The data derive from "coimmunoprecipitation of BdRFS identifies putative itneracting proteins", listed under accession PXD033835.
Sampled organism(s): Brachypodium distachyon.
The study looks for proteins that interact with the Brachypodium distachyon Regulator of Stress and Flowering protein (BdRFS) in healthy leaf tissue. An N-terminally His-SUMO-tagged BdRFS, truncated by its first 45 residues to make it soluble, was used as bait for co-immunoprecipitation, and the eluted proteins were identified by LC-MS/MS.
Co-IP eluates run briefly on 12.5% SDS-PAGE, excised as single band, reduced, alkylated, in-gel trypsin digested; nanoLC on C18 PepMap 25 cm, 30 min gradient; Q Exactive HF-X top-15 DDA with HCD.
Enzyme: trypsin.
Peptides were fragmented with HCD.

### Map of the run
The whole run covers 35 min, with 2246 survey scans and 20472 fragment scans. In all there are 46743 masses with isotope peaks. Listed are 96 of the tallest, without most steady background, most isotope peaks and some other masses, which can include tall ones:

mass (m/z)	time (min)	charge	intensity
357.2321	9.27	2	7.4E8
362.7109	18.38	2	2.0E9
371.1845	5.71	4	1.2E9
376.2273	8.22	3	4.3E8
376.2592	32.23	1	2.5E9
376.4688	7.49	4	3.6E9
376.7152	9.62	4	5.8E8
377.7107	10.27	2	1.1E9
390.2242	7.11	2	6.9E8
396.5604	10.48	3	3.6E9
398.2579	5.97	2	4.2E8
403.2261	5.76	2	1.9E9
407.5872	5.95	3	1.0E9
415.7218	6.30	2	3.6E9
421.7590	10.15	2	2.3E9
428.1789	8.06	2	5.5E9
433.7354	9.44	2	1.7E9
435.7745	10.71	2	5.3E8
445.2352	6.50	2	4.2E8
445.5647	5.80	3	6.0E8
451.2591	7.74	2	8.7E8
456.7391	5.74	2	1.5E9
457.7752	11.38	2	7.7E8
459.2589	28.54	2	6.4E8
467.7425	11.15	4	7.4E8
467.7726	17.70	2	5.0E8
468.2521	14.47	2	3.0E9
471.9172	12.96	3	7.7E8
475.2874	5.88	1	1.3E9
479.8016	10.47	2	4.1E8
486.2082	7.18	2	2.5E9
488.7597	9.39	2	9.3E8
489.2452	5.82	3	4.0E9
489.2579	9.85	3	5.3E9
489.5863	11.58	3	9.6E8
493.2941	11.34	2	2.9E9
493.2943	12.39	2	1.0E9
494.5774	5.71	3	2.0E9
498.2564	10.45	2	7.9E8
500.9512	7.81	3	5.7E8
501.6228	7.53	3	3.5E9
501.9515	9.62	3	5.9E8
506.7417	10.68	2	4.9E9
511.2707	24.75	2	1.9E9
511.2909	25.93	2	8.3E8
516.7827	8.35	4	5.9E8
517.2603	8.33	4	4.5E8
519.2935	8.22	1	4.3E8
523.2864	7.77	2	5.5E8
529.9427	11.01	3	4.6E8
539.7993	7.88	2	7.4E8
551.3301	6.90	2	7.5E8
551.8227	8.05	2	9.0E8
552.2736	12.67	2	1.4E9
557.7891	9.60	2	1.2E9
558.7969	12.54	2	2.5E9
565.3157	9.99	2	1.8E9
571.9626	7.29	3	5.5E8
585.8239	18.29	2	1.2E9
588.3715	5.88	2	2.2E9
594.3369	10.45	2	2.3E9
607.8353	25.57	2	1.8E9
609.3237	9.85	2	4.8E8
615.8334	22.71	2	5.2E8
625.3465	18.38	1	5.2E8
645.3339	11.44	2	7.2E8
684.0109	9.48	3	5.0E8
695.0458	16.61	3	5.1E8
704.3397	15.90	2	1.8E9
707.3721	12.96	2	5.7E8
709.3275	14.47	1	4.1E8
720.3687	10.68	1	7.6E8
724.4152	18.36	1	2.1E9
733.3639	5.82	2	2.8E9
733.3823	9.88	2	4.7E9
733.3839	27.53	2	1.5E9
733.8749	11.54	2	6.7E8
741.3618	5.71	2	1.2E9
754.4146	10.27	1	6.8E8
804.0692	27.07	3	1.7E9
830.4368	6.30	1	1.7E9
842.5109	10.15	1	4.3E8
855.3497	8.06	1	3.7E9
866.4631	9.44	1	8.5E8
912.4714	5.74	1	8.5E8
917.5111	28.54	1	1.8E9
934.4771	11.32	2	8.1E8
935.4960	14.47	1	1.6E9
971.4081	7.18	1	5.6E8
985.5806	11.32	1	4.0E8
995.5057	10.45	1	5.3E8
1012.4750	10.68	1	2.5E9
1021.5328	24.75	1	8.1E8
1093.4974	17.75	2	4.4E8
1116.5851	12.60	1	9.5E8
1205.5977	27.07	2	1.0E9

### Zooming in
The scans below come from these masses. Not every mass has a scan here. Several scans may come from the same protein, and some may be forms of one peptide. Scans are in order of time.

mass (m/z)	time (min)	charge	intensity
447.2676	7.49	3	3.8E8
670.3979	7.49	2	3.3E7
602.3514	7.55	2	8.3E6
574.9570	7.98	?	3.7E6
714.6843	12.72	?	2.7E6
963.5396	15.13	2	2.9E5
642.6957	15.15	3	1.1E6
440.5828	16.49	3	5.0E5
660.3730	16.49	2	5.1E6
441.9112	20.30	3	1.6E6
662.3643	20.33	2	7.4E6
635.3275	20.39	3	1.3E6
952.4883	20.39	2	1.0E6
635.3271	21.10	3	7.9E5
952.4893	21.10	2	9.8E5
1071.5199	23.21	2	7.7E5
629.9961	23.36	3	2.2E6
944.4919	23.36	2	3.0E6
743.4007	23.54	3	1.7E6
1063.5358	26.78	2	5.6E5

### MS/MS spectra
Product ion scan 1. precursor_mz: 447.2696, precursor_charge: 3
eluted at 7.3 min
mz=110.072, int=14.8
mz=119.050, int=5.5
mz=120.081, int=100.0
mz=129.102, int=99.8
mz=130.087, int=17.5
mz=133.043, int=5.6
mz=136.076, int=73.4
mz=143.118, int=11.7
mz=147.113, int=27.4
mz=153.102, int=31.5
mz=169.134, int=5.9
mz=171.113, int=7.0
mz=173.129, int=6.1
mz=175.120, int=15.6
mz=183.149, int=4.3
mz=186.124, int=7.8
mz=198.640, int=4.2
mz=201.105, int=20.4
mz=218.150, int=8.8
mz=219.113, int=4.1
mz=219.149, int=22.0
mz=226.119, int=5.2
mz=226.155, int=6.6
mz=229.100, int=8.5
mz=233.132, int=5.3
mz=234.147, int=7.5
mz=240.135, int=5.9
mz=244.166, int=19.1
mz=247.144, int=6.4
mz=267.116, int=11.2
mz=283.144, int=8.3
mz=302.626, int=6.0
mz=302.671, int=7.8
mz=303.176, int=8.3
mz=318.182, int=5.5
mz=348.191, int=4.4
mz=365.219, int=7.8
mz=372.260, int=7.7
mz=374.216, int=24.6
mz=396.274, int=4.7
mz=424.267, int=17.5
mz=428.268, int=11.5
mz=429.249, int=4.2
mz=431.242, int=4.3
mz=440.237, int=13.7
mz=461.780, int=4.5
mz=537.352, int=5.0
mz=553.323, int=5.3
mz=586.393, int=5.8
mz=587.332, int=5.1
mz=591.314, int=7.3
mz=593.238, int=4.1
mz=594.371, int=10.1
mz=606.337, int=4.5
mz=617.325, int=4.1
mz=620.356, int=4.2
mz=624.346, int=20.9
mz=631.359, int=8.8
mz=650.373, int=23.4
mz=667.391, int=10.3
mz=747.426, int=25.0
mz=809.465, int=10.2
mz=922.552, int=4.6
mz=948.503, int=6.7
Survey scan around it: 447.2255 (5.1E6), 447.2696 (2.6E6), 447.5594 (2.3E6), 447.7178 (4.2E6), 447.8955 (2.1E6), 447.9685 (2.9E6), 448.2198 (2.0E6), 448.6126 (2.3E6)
Ion assignments: 147.113 -> y1, 234.147 -> y2, 624.346 -> y6, 809.465 -> y8, 922.552 -> y9, 461.780 -> y9 2+, 620.356 -> y12 2+, 247.144 -> b2, 553.323 -> b11 2+, 129.102 -> y1-H2O, 130.087 -> y1-NH3, 606.337 -> y6-H2O, 219.149 -> a2, 318.182 -> internal FGI, 110.072 -> immonium H, 120.081 -> immonium F
Suggested sequence: VFGIIGKPVGHSK as its M+1 isotope
Match confidence: high, 99%
From: shikimate dehydrogenase (NADP(+)) (LOC100830448, A0A0Q3EJC2)

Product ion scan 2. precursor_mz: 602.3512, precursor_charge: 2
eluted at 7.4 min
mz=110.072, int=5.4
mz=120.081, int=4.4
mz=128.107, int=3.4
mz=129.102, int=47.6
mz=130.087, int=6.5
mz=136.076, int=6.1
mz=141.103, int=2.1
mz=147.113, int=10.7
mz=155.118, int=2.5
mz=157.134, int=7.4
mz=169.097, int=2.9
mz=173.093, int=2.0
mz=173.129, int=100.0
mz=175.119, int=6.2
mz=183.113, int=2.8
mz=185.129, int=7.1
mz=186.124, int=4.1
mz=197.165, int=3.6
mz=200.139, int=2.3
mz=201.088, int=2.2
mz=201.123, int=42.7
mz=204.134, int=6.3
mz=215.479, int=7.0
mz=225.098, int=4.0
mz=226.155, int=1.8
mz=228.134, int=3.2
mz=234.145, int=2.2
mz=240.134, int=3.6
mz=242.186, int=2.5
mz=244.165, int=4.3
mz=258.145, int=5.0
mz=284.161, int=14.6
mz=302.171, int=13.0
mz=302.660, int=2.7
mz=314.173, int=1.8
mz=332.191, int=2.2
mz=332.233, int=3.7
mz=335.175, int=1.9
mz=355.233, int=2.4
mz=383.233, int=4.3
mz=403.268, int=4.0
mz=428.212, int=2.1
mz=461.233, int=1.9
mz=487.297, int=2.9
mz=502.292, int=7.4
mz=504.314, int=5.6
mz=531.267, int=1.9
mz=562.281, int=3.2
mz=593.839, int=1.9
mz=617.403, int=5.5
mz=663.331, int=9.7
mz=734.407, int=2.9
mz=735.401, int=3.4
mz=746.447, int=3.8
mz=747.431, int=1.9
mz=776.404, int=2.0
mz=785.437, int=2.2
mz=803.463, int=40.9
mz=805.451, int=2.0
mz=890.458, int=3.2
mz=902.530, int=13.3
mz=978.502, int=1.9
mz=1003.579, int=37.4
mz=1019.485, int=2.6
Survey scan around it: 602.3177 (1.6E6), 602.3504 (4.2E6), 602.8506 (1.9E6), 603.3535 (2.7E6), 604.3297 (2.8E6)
Ion assignments: 147.113 -> y1, 332.233 -> y3, 403.268 -> y4, 504.314 -> y5, 617.403 -> y6, 746.447 -> y7, 803.463 -> y8, 902.530 -> y9, 1003.579 -> y10, 502.292 -> y10 2+, 201.123 -> b2, 302.171 -> b3, 129.102 -> y1-H2O, 130.087 -> y1-NH3, 183.113 -> b2-H2O, 284.161 -> b3-H2O, 383.233 -> b4-H2O, 173.129 -> a2, 593.839 -> precursor-NH3 2+, 173.093 -> internal TA, 186.124 -> internal GK, 240.134 -> internal TVG-H2O, 258.145 -> internal TVG
Suggested sequence: TVTVGELTAGKK
Match confidence: high, 98%
From: Glutaredoxin-dependent peroxiredoxin (LOC100844889, I1HY81)

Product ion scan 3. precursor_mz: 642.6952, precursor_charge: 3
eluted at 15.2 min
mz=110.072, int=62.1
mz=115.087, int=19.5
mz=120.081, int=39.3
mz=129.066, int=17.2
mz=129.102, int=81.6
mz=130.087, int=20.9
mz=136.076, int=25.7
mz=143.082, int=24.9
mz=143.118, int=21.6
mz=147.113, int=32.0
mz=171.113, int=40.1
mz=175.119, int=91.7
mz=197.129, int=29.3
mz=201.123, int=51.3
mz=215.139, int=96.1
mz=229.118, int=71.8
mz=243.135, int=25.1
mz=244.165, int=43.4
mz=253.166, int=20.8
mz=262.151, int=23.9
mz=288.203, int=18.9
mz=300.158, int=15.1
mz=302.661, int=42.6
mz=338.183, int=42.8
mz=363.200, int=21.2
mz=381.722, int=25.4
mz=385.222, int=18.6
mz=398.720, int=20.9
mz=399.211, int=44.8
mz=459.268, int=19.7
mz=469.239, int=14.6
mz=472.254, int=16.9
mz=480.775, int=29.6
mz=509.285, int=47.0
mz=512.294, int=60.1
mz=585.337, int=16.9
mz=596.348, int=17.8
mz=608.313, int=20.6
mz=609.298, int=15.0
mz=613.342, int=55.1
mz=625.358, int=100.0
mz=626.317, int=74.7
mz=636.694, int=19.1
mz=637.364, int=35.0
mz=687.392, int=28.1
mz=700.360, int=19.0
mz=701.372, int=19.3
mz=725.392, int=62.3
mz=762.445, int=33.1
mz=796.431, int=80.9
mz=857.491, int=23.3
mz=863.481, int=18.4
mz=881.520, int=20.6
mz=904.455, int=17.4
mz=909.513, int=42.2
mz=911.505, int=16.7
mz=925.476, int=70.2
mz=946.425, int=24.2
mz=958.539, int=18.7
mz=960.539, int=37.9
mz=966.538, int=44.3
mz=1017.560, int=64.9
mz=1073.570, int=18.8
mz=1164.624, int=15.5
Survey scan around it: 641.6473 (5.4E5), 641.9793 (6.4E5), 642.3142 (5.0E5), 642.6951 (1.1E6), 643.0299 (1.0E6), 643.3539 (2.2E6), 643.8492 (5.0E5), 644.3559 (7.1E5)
Ion assignments: 175.119 -> y1, 262.151 -> y2, 399.211 -> y3, 512.294 -> y4, 762.445 -> y6, 381.722 -> y6 2+, 863.481 -> y7, 960.539 -> y8, 480.775 -> y8 2+, 1017.560 -> y9, 509.285 -> y9 2+, 596.348 -> b6, 725.392 -> b7, 363.200 -> b7 2+, 796.431 -> b8, 398.720 -> b8 2+, 909.513 -> b9, 966.538 -> b10, 1164.624 -> b12, 472.254 -> y8-NH3 2+, 253.166 -> b2-NH3, 881.520 -> a9, 636.694 -> precursor-H2O 3+, 338.183 -> internal LHS, 110.072 -> immonium H
Suggested sequence: LRSPAAEALGPTHLLHSR
Match confidence: high, 99%
From: Stress-response A/B barrel domain-containing protein (LOC100831009, I1GSF9)
Likely also present: EITGKDVEM(+15.99)GFDLSHTK (3+, m/z 641.64): 147.113 -> y1, 243.135 -> b2, 385.222 -> y3, 585.337 -> y5, 700.360 -> y6, 904.455 -> y8

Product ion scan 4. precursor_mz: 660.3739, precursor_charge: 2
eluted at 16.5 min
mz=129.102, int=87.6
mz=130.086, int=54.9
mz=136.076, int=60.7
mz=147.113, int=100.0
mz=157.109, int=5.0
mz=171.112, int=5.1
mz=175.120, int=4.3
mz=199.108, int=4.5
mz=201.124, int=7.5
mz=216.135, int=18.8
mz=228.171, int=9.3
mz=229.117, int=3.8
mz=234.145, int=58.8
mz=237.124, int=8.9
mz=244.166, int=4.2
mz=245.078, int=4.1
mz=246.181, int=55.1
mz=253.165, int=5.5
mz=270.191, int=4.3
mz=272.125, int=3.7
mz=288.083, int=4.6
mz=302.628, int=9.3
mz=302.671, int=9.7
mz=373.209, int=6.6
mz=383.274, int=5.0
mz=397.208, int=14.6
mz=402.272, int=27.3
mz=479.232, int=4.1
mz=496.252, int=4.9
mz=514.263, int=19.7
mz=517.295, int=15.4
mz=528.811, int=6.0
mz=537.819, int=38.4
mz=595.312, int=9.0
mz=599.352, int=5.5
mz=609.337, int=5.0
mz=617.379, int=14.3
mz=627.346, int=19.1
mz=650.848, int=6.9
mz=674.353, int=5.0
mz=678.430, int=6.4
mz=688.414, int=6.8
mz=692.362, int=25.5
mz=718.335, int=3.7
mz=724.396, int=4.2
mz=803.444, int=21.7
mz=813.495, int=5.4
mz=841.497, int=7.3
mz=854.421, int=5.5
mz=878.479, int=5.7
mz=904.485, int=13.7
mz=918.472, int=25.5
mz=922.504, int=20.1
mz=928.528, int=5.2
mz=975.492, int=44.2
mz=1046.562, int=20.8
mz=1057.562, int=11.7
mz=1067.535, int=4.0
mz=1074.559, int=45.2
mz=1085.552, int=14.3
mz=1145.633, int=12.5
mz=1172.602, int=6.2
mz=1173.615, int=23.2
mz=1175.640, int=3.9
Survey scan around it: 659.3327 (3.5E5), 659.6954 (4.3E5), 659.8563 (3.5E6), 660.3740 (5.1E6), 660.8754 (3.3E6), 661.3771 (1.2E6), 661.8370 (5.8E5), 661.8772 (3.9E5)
Ion assignments: 147.113 -> y1, 246.181 -> y2, 402.272 -> y4, 517.295 -> y5, 617.379 -> b5, 688.414 -> b6, 803.444 -> b7, 918.472 -> b8, 975.492 -> b9, 1074.559 -> b10, 1173.615 -> b11, 129.102 -> y1-H2O, 130.086 -> y1-NH3, 228.171 -> y2-H2O, 1145.633 -> y11-H2O, 1046.562 -> a10, 272.125 -> internal DGV, 288.083 -> internal DDG, 136.076 -> immonium Y
Suggested sequence: RYALLADDGVVK
Match confidence: high, 99%
From: Glutaredoxin-dependent peroxiredoxin (LOC100844889, I1HY81)

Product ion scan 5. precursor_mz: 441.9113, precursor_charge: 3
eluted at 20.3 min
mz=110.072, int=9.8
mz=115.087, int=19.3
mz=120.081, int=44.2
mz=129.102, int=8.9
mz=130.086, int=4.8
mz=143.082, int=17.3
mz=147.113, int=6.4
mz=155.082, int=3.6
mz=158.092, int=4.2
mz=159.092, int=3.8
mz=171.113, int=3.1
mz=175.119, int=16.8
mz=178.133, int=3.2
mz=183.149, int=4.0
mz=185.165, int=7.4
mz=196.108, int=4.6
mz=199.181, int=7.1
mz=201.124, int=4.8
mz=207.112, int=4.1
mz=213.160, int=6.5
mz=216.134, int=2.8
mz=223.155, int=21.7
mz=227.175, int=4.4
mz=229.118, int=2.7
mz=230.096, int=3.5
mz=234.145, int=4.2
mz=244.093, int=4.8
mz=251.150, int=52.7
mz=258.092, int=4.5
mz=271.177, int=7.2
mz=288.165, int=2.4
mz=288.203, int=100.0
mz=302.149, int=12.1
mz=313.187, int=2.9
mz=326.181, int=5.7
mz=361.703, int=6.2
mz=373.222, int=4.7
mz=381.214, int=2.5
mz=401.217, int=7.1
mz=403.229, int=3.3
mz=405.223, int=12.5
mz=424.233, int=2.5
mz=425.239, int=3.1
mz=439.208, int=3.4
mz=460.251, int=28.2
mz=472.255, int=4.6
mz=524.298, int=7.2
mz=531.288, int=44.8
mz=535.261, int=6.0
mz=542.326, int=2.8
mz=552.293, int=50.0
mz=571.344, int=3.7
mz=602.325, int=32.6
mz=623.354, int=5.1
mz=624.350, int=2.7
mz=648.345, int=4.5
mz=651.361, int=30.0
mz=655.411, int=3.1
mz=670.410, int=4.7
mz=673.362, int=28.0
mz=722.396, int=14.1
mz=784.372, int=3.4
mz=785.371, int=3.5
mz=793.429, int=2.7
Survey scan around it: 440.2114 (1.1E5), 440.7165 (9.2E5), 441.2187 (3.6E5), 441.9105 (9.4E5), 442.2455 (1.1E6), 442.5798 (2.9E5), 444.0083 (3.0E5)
Ion assignments: 175.119 -> y1, 288.203 -> y2, 403.229 -> y3, 460.251 -> y4, 531.288 -> y5, 602.325 -> y6, 673.362 -> y7, 251.150 -> b2, 405.223 -> b4, 552.293 -> b5, 651.361 -> b6, 326.181 -> b6 2+, 722.396 -> b7, 361.703 -> b7 2+, 793.429 -> b8, 158.092 -> y1-NH3, 271.177 -> y2-NH3, 223.155 -> a2, 524.298 -> a5, 115.087 -> internal AA-CO, 143.082 -> internal AA, 155.082 -> internal PG, 171.113 -> internal VA, 201.124 -> internal DL-CO, 229.118 -> internal DL, 244.093 -> internal AGD, 302.149 -> internal PGF, 313.187 -> internal VAAA, 401.217 -> internal PGFV, 472.255 -> internal PGFVA, 110.072 -> immonium H, 120.081 -> immonium F
Suggested sequence: HLPGFVAAAGDLR
Match confidence: high, 99%
From: Glutaredoxin-dependent peroxiredoxin (LOC100844889, I1HY81)

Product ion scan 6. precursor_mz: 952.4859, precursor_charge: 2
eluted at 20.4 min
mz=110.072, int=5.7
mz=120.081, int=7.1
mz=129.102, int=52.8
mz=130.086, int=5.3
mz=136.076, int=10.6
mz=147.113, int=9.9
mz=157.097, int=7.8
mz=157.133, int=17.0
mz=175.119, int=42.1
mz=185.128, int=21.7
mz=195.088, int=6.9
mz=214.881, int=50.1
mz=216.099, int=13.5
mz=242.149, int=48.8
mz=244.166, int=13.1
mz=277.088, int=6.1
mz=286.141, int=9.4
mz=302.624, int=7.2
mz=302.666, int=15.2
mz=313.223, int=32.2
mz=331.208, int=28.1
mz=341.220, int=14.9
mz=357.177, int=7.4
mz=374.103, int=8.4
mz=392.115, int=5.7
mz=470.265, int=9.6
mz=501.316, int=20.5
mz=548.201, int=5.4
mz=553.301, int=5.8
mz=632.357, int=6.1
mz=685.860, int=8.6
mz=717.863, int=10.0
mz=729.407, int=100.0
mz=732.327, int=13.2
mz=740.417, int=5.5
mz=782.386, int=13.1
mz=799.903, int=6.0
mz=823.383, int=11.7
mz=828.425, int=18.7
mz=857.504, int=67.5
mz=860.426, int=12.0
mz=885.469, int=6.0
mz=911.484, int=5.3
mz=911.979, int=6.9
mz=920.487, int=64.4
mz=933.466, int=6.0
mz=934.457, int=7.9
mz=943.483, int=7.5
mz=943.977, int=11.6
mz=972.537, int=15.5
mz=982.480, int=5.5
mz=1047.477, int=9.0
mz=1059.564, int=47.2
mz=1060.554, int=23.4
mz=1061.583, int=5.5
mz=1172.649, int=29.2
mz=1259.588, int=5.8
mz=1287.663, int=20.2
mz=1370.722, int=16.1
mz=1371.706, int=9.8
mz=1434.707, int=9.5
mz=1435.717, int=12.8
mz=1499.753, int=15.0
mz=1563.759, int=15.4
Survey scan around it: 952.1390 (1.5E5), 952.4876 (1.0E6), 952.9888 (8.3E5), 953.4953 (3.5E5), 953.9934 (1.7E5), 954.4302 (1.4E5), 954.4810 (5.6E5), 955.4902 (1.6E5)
Ion assignments: 175.119 -> y1, 331.208 -> y3, 501.316 -> y5, 632.357 -> y6, 729.407 -> y7, 857.504 -> y8, 972.537 -> y9, 1059.564 -> y10, 1172.649 -> y11, 1287.663 -> y12, 1434.707 -> y13, 717.863 -> y13 2+, 1563.759 -> y14, 782.386 -> y14 2+, 860.426 -> y16 2+, 185.128 -> b2, 242.149 -> b3, 341.220 -> b4, 470.265 -> b5, 732.327 -> b7, 1047.477 -> b10, 1370.722 -> y13-CH4SO, 685.860 -> y13-CH4SO 2+, 1499.753 -> y14-CH4SO, 828.425 -> y16-CH4SO 2+, 553.301 -> b6-CH4SO, 157.133 -> a2, 313.223 -> a4, 920.487 -> precursor-CH4SO 2+, 943.483 -> precursor-H2O 2+, 943.977 -> precursor-NH3 2+, 129.102 -> internal GV-CO, 157.097 -> internal GV, 277.088 -> internal EM(+15.99), 286.141 -> internal GVE, 374.103 -> internal EM(+15.99)D-H2O, 392.115 -> internal EM(+15.99)D, 1435.717 -> y13 isotope
Suggested sequence: ALGVEM(+15.99)DLSDKPMGLGVR
Match confidence: high, 99%
From: Glutaredoxin-dependent peroxiredoxin (LOC100844889, I1HY81)

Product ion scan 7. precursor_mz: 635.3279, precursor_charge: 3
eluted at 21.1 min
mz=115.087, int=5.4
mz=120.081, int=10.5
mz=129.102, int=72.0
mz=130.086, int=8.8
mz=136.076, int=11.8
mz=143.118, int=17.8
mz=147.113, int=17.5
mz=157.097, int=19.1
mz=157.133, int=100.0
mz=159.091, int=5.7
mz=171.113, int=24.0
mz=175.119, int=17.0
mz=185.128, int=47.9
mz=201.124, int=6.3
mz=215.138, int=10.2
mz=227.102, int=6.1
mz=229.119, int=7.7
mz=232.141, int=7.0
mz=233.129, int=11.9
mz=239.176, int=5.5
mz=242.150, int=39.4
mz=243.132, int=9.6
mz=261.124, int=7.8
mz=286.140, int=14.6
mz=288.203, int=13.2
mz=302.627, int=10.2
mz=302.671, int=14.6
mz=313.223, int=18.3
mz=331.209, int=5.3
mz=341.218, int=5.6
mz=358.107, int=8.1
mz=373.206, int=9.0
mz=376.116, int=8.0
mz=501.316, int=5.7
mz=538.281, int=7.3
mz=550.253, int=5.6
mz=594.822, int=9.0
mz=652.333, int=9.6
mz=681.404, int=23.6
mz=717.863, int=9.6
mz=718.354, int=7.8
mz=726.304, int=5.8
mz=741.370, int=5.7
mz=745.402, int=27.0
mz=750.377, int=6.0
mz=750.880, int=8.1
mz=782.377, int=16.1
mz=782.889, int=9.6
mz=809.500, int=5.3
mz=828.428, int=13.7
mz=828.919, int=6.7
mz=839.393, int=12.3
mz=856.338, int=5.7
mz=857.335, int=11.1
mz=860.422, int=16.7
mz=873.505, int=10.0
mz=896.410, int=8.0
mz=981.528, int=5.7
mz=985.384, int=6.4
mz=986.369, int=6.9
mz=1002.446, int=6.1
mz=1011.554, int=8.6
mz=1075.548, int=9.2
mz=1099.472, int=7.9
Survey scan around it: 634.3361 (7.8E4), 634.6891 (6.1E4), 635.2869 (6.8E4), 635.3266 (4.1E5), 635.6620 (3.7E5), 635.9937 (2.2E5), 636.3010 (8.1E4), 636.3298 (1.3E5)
The same neutral mass as scan 6, in a different charge state. A modification may sit on another residue here, which would move the fragments between the two sites. Recurring here: scan 6's b3, b4, y1, y3, y5, y13 2+, y14 2+ and y16 2+.
Ion assignments: 175.119 -> y1, 331.209 -> y3, 501.316 -> y5, 745.402 -> y7, 373.206 -> y7 2+, 873.505 -> y8, 1075.548 -> y10, 538.281 -> y10 2+, 594.822 -> y11 2+, 652.333 -> y12 2+, 717.863 -> y13 2+, 782.377 -> y14 2+, 860.422 -> y16 2+, 185.128 -> b2, 242.150 -> b3, 341.218 -> b4, 681.404 -> y7-CH4SO, 809.500 -> y8-CH4SO, 1011.554 -> y10-CH4SO, 750.377 -> y14-CH4SO 2+, 828.428 -> y16-CH4SO 2+, 157.133 -> a2, 313.223 -> a4, 286.140 -> internal GVE, 358.107 -> internal EMD-H2O, 376.116 -> internal EMD, 750.880 -> y14-CH4SO 2+ isotope
Suggested sequence: ALGVEMDLSDKPM(+15.99)GLGVR
Match confidence: high, 99%
From: Glutaredoxin-dependent peroxiredoxin (LOC100844889, I1HY81)

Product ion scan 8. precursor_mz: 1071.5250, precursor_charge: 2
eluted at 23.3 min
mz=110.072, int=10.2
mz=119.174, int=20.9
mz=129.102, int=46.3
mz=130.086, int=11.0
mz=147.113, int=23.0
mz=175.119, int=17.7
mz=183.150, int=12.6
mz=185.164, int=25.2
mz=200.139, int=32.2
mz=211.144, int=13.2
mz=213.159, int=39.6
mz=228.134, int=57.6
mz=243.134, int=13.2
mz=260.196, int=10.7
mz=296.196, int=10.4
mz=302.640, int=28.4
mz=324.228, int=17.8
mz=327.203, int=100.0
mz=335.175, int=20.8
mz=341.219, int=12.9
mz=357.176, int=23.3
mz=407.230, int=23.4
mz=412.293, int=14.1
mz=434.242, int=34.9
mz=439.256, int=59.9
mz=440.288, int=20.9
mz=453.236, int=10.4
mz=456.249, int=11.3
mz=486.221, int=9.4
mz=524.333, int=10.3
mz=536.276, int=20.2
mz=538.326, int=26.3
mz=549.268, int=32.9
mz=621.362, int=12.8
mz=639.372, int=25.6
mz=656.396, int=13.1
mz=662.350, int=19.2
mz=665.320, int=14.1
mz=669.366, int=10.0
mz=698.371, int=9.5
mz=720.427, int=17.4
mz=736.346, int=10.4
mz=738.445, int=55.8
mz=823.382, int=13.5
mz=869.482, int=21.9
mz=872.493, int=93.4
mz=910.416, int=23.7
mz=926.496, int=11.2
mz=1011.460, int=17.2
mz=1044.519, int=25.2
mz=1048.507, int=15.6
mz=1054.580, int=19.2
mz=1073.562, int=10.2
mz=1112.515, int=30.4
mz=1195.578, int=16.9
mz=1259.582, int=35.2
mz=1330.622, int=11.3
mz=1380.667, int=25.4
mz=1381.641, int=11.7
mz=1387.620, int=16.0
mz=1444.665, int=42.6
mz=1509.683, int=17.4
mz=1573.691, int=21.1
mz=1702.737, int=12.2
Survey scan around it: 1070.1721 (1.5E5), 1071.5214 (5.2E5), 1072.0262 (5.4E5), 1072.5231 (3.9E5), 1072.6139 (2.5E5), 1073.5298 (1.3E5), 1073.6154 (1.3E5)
Ion assignments: 147.113 -> y1, 260.196 -> y2, 407.230 -> y3, 536.276 -> y4, 665.320 -> y5, 736.346 -> y6, 823.382 -> y7, 910.416 -> y8, 1011.460 -> y9, 1112.515 -> y10, 1259.582 -> y11, 1330.622 -> y12, 1387.620 -> y13, 1444.665 -> y14, 1573.691 -> y15, 1702.737 -> y16, 213.159 -> b2, 327.203 -> b3, 440.288 -> b4, 698.371 -> b6, 129.102 -> y1-H2O, 130.086 -> y1-NH3, 1048.507 -> y10-CH4SO, 1195.578 -> y11-CH4SO, 1380.667 -> y14-CH4SO, 185.164 -> a2, 412.293 -> a4, 341.219 -> internal LNL, 357.176 -> internal NLE, 486.221 -> internal NLEE
Suggested sequence: VLNLEEGGAFTTSSAEEM(+15.99)LK
Match confidence: high, 99%
From: Glutaredoxin-dependent peroxiredoxin (LOC100844889, I1HY81)

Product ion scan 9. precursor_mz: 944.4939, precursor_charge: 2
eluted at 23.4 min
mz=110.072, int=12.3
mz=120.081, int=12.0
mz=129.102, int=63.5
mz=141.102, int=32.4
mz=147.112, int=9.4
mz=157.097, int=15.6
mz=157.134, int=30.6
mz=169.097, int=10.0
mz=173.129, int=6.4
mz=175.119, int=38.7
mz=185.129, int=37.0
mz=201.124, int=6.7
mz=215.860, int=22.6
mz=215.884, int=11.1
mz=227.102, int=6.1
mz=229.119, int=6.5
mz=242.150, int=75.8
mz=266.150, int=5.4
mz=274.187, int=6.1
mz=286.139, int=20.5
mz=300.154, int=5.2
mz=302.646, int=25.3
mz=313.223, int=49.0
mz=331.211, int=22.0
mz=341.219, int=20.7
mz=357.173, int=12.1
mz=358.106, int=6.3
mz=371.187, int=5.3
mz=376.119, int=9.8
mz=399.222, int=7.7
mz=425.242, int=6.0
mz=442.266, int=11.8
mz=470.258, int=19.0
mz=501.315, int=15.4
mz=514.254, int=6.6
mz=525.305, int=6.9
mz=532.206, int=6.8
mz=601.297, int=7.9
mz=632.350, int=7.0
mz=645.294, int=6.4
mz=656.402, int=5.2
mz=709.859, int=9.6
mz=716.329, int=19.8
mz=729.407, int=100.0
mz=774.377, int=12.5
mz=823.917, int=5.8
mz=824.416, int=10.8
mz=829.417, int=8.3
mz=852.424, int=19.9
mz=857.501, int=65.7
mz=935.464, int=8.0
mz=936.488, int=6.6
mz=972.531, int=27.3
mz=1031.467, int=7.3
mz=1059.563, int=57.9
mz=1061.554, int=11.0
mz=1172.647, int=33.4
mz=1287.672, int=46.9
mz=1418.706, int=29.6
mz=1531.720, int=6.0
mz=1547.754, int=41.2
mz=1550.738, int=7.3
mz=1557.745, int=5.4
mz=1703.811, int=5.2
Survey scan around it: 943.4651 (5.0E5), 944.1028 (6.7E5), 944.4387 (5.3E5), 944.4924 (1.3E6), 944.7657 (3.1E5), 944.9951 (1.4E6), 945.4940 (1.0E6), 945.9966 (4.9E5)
Against scan 6, this peptide measures about 15.98 Da lighter. Recurring here: scan 6's y5, y6, y7, y8, y9, y10, y11 and y12. Shifted by that mass, divided by the ion's charge: that scan's b7 to 716.329, y13 to 1418.706, y13 2+ to 709.859, y14 to 1547.754, y14 2+ to 774.377.
Ion assignments: 175.119 -> y1, 274.187 -> y2, 331.211 -> y3, 501.315 -> y5, 632.350 -> y6, 729.407 -> y7, 857.501 -> y8, 972.531 -> y9, 1059.563 -> y10, 1172.647 -> y11, 1287.672 -> y12, 1418.706 -> y13, 709.859 -> y13 2+, 1547.754 -> y14, 774.377 -> y14 2+, 823.917 -> y15 2+, 852.424 -> y16 2+, 185.129 -> b2, 242.150 -> b3, 341.219 -> b4, 470.258 -> b5, 601.297 -> b6, 716.329 -> b7, 829.417 -> b8, 1031.467 -> b10, 1557.745 -> b15, 157.134 -> a2, 313.223 -> a4, 442.266 -> a5, 129.102 -> internal GV-CO, 157.097 -> internal GV, 173.129 -> internal LS-CO, 201.124 -> internal LS, 229.119 -> internal VE, 286.139 -> internal GVE, 358.106 -> internal EMD-H2O, 376.119 -> internal EMD, 399.222 -> internal LGVE, 824.416 -> y15 2+ isotope
Suggested sequence: ALGVEMDLSDKPMGLGVR
Match confidence: high, 99%
From: Glutaredoxin-dependent peroxiredoxin (LOC100844889, I1HY81)

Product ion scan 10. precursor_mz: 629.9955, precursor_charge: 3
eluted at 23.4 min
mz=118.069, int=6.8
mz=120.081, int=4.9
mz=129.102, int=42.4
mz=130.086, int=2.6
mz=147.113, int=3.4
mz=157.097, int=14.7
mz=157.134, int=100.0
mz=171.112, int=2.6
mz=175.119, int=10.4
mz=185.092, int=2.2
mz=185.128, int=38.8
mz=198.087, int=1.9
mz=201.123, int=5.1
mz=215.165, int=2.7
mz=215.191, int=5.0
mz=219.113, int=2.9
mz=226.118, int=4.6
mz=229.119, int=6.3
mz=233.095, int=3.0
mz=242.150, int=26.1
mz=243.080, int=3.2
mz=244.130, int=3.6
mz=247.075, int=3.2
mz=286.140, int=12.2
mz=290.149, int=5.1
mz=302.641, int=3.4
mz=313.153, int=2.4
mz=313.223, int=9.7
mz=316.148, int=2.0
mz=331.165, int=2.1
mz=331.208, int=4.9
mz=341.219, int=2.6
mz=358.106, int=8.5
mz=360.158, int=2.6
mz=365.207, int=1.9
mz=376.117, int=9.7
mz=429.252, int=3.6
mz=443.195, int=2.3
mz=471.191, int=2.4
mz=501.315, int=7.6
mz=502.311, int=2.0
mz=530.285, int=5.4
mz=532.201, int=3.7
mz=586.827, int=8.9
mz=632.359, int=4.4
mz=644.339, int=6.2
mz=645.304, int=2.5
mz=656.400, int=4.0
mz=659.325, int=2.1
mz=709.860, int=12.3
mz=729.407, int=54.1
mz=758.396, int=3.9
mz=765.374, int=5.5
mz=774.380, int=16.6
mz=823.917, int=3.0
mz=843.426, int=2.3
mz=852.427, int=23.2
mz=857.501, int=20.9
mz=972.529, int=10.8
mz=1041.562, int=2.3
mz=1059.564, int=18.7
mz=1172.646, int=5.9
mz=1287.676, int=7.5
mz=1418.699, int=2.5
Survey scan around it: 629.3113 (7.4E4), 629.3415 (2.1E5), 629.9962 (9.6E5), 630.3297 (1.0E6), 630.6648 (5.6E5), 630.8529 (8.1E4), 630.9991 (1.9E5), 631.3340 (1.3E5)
The same neutral mass as scan 9, at another charge and at about the same time. Recurring here: scan 9's y9, y10, y11, y12, y13 2+, y14 2+, y15 2+ and y16 2+.
Ion assignments: 175.119 -> y1, 331.208 -> y3, 501.315 -> y5, 632.359 -> y6, 729.407 -> y7, 365.207 -> y7 2+, 857.501 -> y8, 429.252 -> y8 2+, 972.529 -> y9, 1059.564 -> y10, 530.285 -> y10 2+, 1172.646 -> y11, 586.827 -> y11 2+, 1287.676 -> y12, 644.339 -> y12 2+, 709.860 -> y13 2+, 774.380 -> y14 2+, 823.917 -> y15 2+, 852.427 -> y16 2+, 185.128 -> b2, 242.150 -> b3, 341.219 -> b4, 765.374 -> y14-H2O 2+, 843.426 -> y16-H2O 2+, 157.134 -> a2, 313.223 -> a4, 129.102 -> internal GV-CO, 157.097 -> internal GV, 171.112 -> internal LG, 201.123 -> internal LS, 229.119 -> internal VE, 244.130 -> internal DK, 247.075 -> internal MD, 286.140 -> internal GVE, 316.148 -> internal DLS, 358.106 -> internal EMD-H2O, 360.158 -> internal VEM, 376.117 -> internal EMD
Suggested sequence: ALGVEMDLSDKPMGLGVR
Match confidence: high, 99%
From: Glutaredoxin-dependent peroxiredoxin (LOC100844889, I1HY81)

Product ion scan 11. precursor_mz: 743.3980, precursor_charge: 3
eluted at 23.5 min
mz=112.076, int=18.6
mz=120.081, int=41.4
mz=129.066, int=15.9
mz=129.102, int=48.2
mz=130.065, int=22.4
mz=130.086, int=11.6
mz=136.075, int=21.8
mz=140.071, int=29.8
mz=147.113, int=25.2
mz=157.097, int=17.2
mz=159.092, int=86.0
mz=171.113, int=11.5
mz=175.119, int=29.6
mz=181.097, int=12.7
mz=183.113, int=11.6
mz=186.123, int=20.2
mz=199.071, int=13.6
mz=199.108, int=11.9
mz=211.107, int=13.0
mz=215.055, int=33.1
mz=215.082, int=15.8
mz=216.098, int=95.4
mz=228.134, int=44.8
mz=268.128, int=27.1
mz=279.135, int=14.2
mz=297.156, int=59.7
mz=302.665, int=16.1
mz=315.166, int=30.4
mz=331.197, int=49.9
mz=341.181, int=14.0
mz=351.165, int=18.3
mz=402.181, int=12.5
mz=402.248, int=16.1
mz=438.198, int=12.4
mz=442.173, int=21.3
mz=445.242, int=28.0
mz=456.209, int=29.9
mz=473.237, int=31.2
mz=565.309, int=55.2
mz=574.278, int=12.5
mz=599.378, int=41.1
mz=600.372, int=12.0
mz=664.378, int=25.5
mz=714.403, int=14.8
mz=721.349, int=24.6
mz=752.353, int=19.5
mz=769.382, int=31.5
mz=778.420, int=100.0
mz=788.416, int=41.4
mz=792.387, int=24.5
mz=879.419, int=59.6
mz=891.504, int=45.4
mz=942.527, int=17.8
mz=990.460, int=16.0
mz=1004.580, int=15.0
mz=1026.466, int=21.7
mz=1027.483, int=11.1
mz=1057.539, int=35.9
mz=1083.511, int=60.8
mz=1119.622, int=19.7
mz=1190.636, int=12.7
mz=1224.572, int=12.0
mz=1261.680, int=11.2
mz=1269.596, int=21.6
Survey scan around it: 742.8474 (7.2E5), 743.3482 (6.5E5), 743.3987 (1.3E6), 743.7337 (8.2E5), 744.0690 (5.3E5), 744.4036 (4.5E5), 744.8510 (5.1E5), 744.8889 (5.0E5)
Ion assignments: 175.119 -> y1, 402.248 -> y3, 565.309 -> y4, 664.378 -> y5, 778.420 -> y6, 891.504 -> y7, 1004.580 -> y8, 1119.622 -> y9, 1261.680 -> y11, 186.123 -> b2, 315.166 -> b3, 473.237 -> b5, 769.382 -> b8, 1224.572 -> b13, 297.156 -> b3-H2O, 456.209 -> b5-NH3, 752.353 -> b8-NH3, 445.242 -> a5, 341.181 -> internal PTAA, 136.075 -> immonium Y
Suggested sequence: GKESAPAQPTAADLINVYNIR
Match confidence: high, 99%
From: shikimate dehydrogenase (NADP(+)) (LOC100830448, A0A0Q3EJC2)

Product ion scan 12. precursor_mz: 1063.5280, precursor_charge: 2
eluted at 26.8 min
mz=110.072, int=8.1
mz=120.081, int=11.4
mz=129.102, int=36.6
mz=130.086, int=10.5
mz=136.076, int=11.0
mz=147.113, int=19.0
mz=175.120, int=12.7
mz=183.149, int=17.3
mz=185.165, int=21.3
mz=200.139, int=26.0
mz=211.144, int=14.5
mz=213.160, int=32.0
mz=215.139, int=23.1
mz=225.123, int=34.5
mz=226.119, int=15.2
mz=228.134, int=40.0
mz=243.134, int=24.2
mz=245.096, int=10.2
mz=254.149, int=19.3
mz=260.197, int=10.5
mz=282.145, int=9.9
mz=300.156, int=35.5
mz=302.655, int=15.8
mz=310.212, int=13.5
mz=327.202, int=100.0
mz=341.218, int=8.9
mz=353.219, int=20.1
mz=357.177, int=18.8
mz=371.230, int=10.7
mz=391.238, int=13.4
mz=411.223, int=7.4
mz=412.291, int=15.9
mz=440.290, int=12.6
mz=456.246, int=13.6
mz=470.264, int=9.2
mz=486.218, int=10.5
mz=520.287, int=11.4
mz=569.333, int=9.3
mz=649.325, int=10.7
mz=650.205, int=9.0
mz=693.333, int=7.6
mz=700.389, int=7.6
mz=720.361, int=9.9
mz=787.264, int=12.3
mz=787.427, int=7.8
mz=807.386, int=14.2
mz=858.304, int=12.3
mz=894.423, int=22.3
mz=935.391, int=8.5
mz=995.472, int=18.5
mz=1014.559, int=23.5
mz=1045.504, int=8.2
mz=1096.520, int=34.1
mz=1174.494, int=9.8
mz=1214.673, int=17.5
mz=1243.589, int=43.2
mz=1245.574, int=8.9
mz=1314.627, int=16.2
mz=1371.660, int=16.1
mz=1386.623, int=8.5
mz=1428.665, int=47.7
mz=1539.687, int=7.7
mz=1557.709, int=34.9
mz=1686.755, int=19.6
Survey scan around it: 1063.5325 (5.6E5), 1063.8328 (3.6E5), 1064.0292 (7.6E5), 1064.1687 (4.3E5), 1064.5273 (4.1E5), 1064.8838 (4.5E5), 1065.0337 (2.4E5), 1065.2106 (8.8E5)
Compared with scan 8, this peptide measures about 15.99 Da lighter. The peaks in common include that scan's b2, b3, b4, y1 and y2. Moved by the same mass: that scan's y3 to 391.238, y4 to 520.287, y5 to 649.325, y6 to 720.361, y7 to 807.386.
Ion assignments: 147.113 -> y1, 260.197 -> y2, 391.238 -> y3, 520.287 -> y4, 649.325 -> y5, 720.361 -> y6, 807.386 -> y7, 894.423 -> y8, 995.472 -> y9, 1096.520 -> y10, 1243.589 -> y11, 1314.627 -> y12, 1371.660 -> y13, 1428.665 -> y14, 1557.709 -> y15, 1686.755 -> y16, 213.160 -> b2, 327.202 -> b3, 440.290 -> b4, 569.333 -> b5, 129.102 -> y1-H2O, 130.086 -> y1-NH3, 1539.687 -> y15-H2O, 185.165 -> a2, 412.291 -> a4, 200.139 -> internal LN-CO, 215.139 -> internal LE-CO, 225.123 -> internal LE-H2O, 228.134 -> internal LN, 243.134 -> internal LE, 341.218 -> internal LNL, 357.177 -> internal NLE, 470.264 -> internal LNLE, 486.218 -> internal NLEE, 120.081 -> immonium F
Suggested sequence: VLNLEEGGAFTTSSAEEMLK
Match confidence: high, 99%
From: Glutaredoxin-dependent peroxiredoxin (LOC100844889, I1HY81)

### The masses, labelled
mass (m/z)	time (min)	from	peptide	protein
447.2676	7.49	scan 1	VFGIIGKPVGHSK as its M+1 isotope	shikimate dehydrogenase (NADP(+)) (A0A0Q3EJC2)
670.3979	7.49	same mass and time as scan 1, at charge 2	VFGIIGKPVGHSK as its M+1 isotope	shikimate dehydrogenase (NADP(+)) (A0A0Q3EJC2)
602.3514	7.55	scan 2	TVTVGELTAGKK	Glutaredoxin-dependent peroxiredoxin (I1HY81)
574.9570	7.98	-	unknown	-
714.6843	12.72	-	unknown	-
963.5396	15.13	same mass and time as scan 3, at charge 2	LRSPAAEALGPTHLLHSR	Stress-response A/B barrel domain-containing protein (I1GSF9)
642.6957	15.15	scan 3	LRSPAAEALGPTHLLHSR	Stress-response A/B barrel domain-containing protein (I1GSF9)
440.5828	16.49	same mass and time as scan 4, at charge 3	RYALLADDGVVK	Glutaredoxin-dependent peroxiredoxin (I1HY81)
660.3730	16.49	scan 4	RYALLADDGVVK	Glutaredoxin-dependent peroxiredoxin (I1HY81)
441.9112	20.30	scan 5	HLPGFVAAAGDLR	Glutaredoxin-dependent peroxiredoxin (I1HY81)
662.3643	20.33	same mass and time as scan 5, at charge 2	HLPGFVAAAGDLR	Glutaredoxin-dependent peroxiredoxin (I1HY81)
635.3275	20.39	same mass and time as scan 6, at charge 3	ALGVEM(+15.99)DLSDKPMGLGVR	Glutaredoxin-dependent peroxiredoxin (I1HY81)
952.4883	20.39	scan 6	ALGVEM(+15.99)DLSDKPMGLGVR	Glutaredoxin-dependent peroxiredoxin (I1HY81)
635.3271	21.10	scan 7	ALGVEMDLSDKPM(+15.99)GLGVR	Glutaredoxin-dependent peroxiredoxin (I1HY81)
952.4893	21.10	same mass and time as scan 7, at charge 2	ALGVEMDLSDKPM(+15.99)GLGVR	Glutaredoxin-dependent peroxiredoxin (I1HY81)
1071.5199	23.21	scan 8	VLNLEEGGAFTTSSAEEM(+15.99)LK	Glutaredoxin-dependent peroxiredoxin (I1HY81)
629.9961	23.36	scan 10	ALGVEMDLSDKPMGLGVR	Glutaredoxin-dependent peroxiredoxin (I1HY81)
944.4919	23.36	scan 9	ALGVEMDLSDKPMGLGVR	Glutaredoxin-dependent peroxiredoxin (I1HY81)
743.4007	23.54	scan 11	GKESAPAQPTAADLINVYNIR	shikimate dehydrogenase (NADP(+)) (A0A0Q3EJC2)
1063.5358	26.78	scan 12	VLNLEEGGAFTTSSAEEMLK	Glutaredoxin-dependent peroxiredoxin (I1HY81)

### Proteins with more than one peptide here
- Scans 1 and 11: 2 peptides of shikimate dehydrogenase (NADP(+)) (LOC100830448, A0A0Q3EJC2). These scans cover residues 229-249 and 257-269 of its 549 residues.
- Scans 2, 4, 5, 6, 7, 8, 9, 10 and 12: 5 peptides of Glutaredoxin-dependent peroxiredoxin (LOC100844889, I1HY81). These scans cover residues 88-99, 117-129, 175-192 and 195-226 of its 228 residues.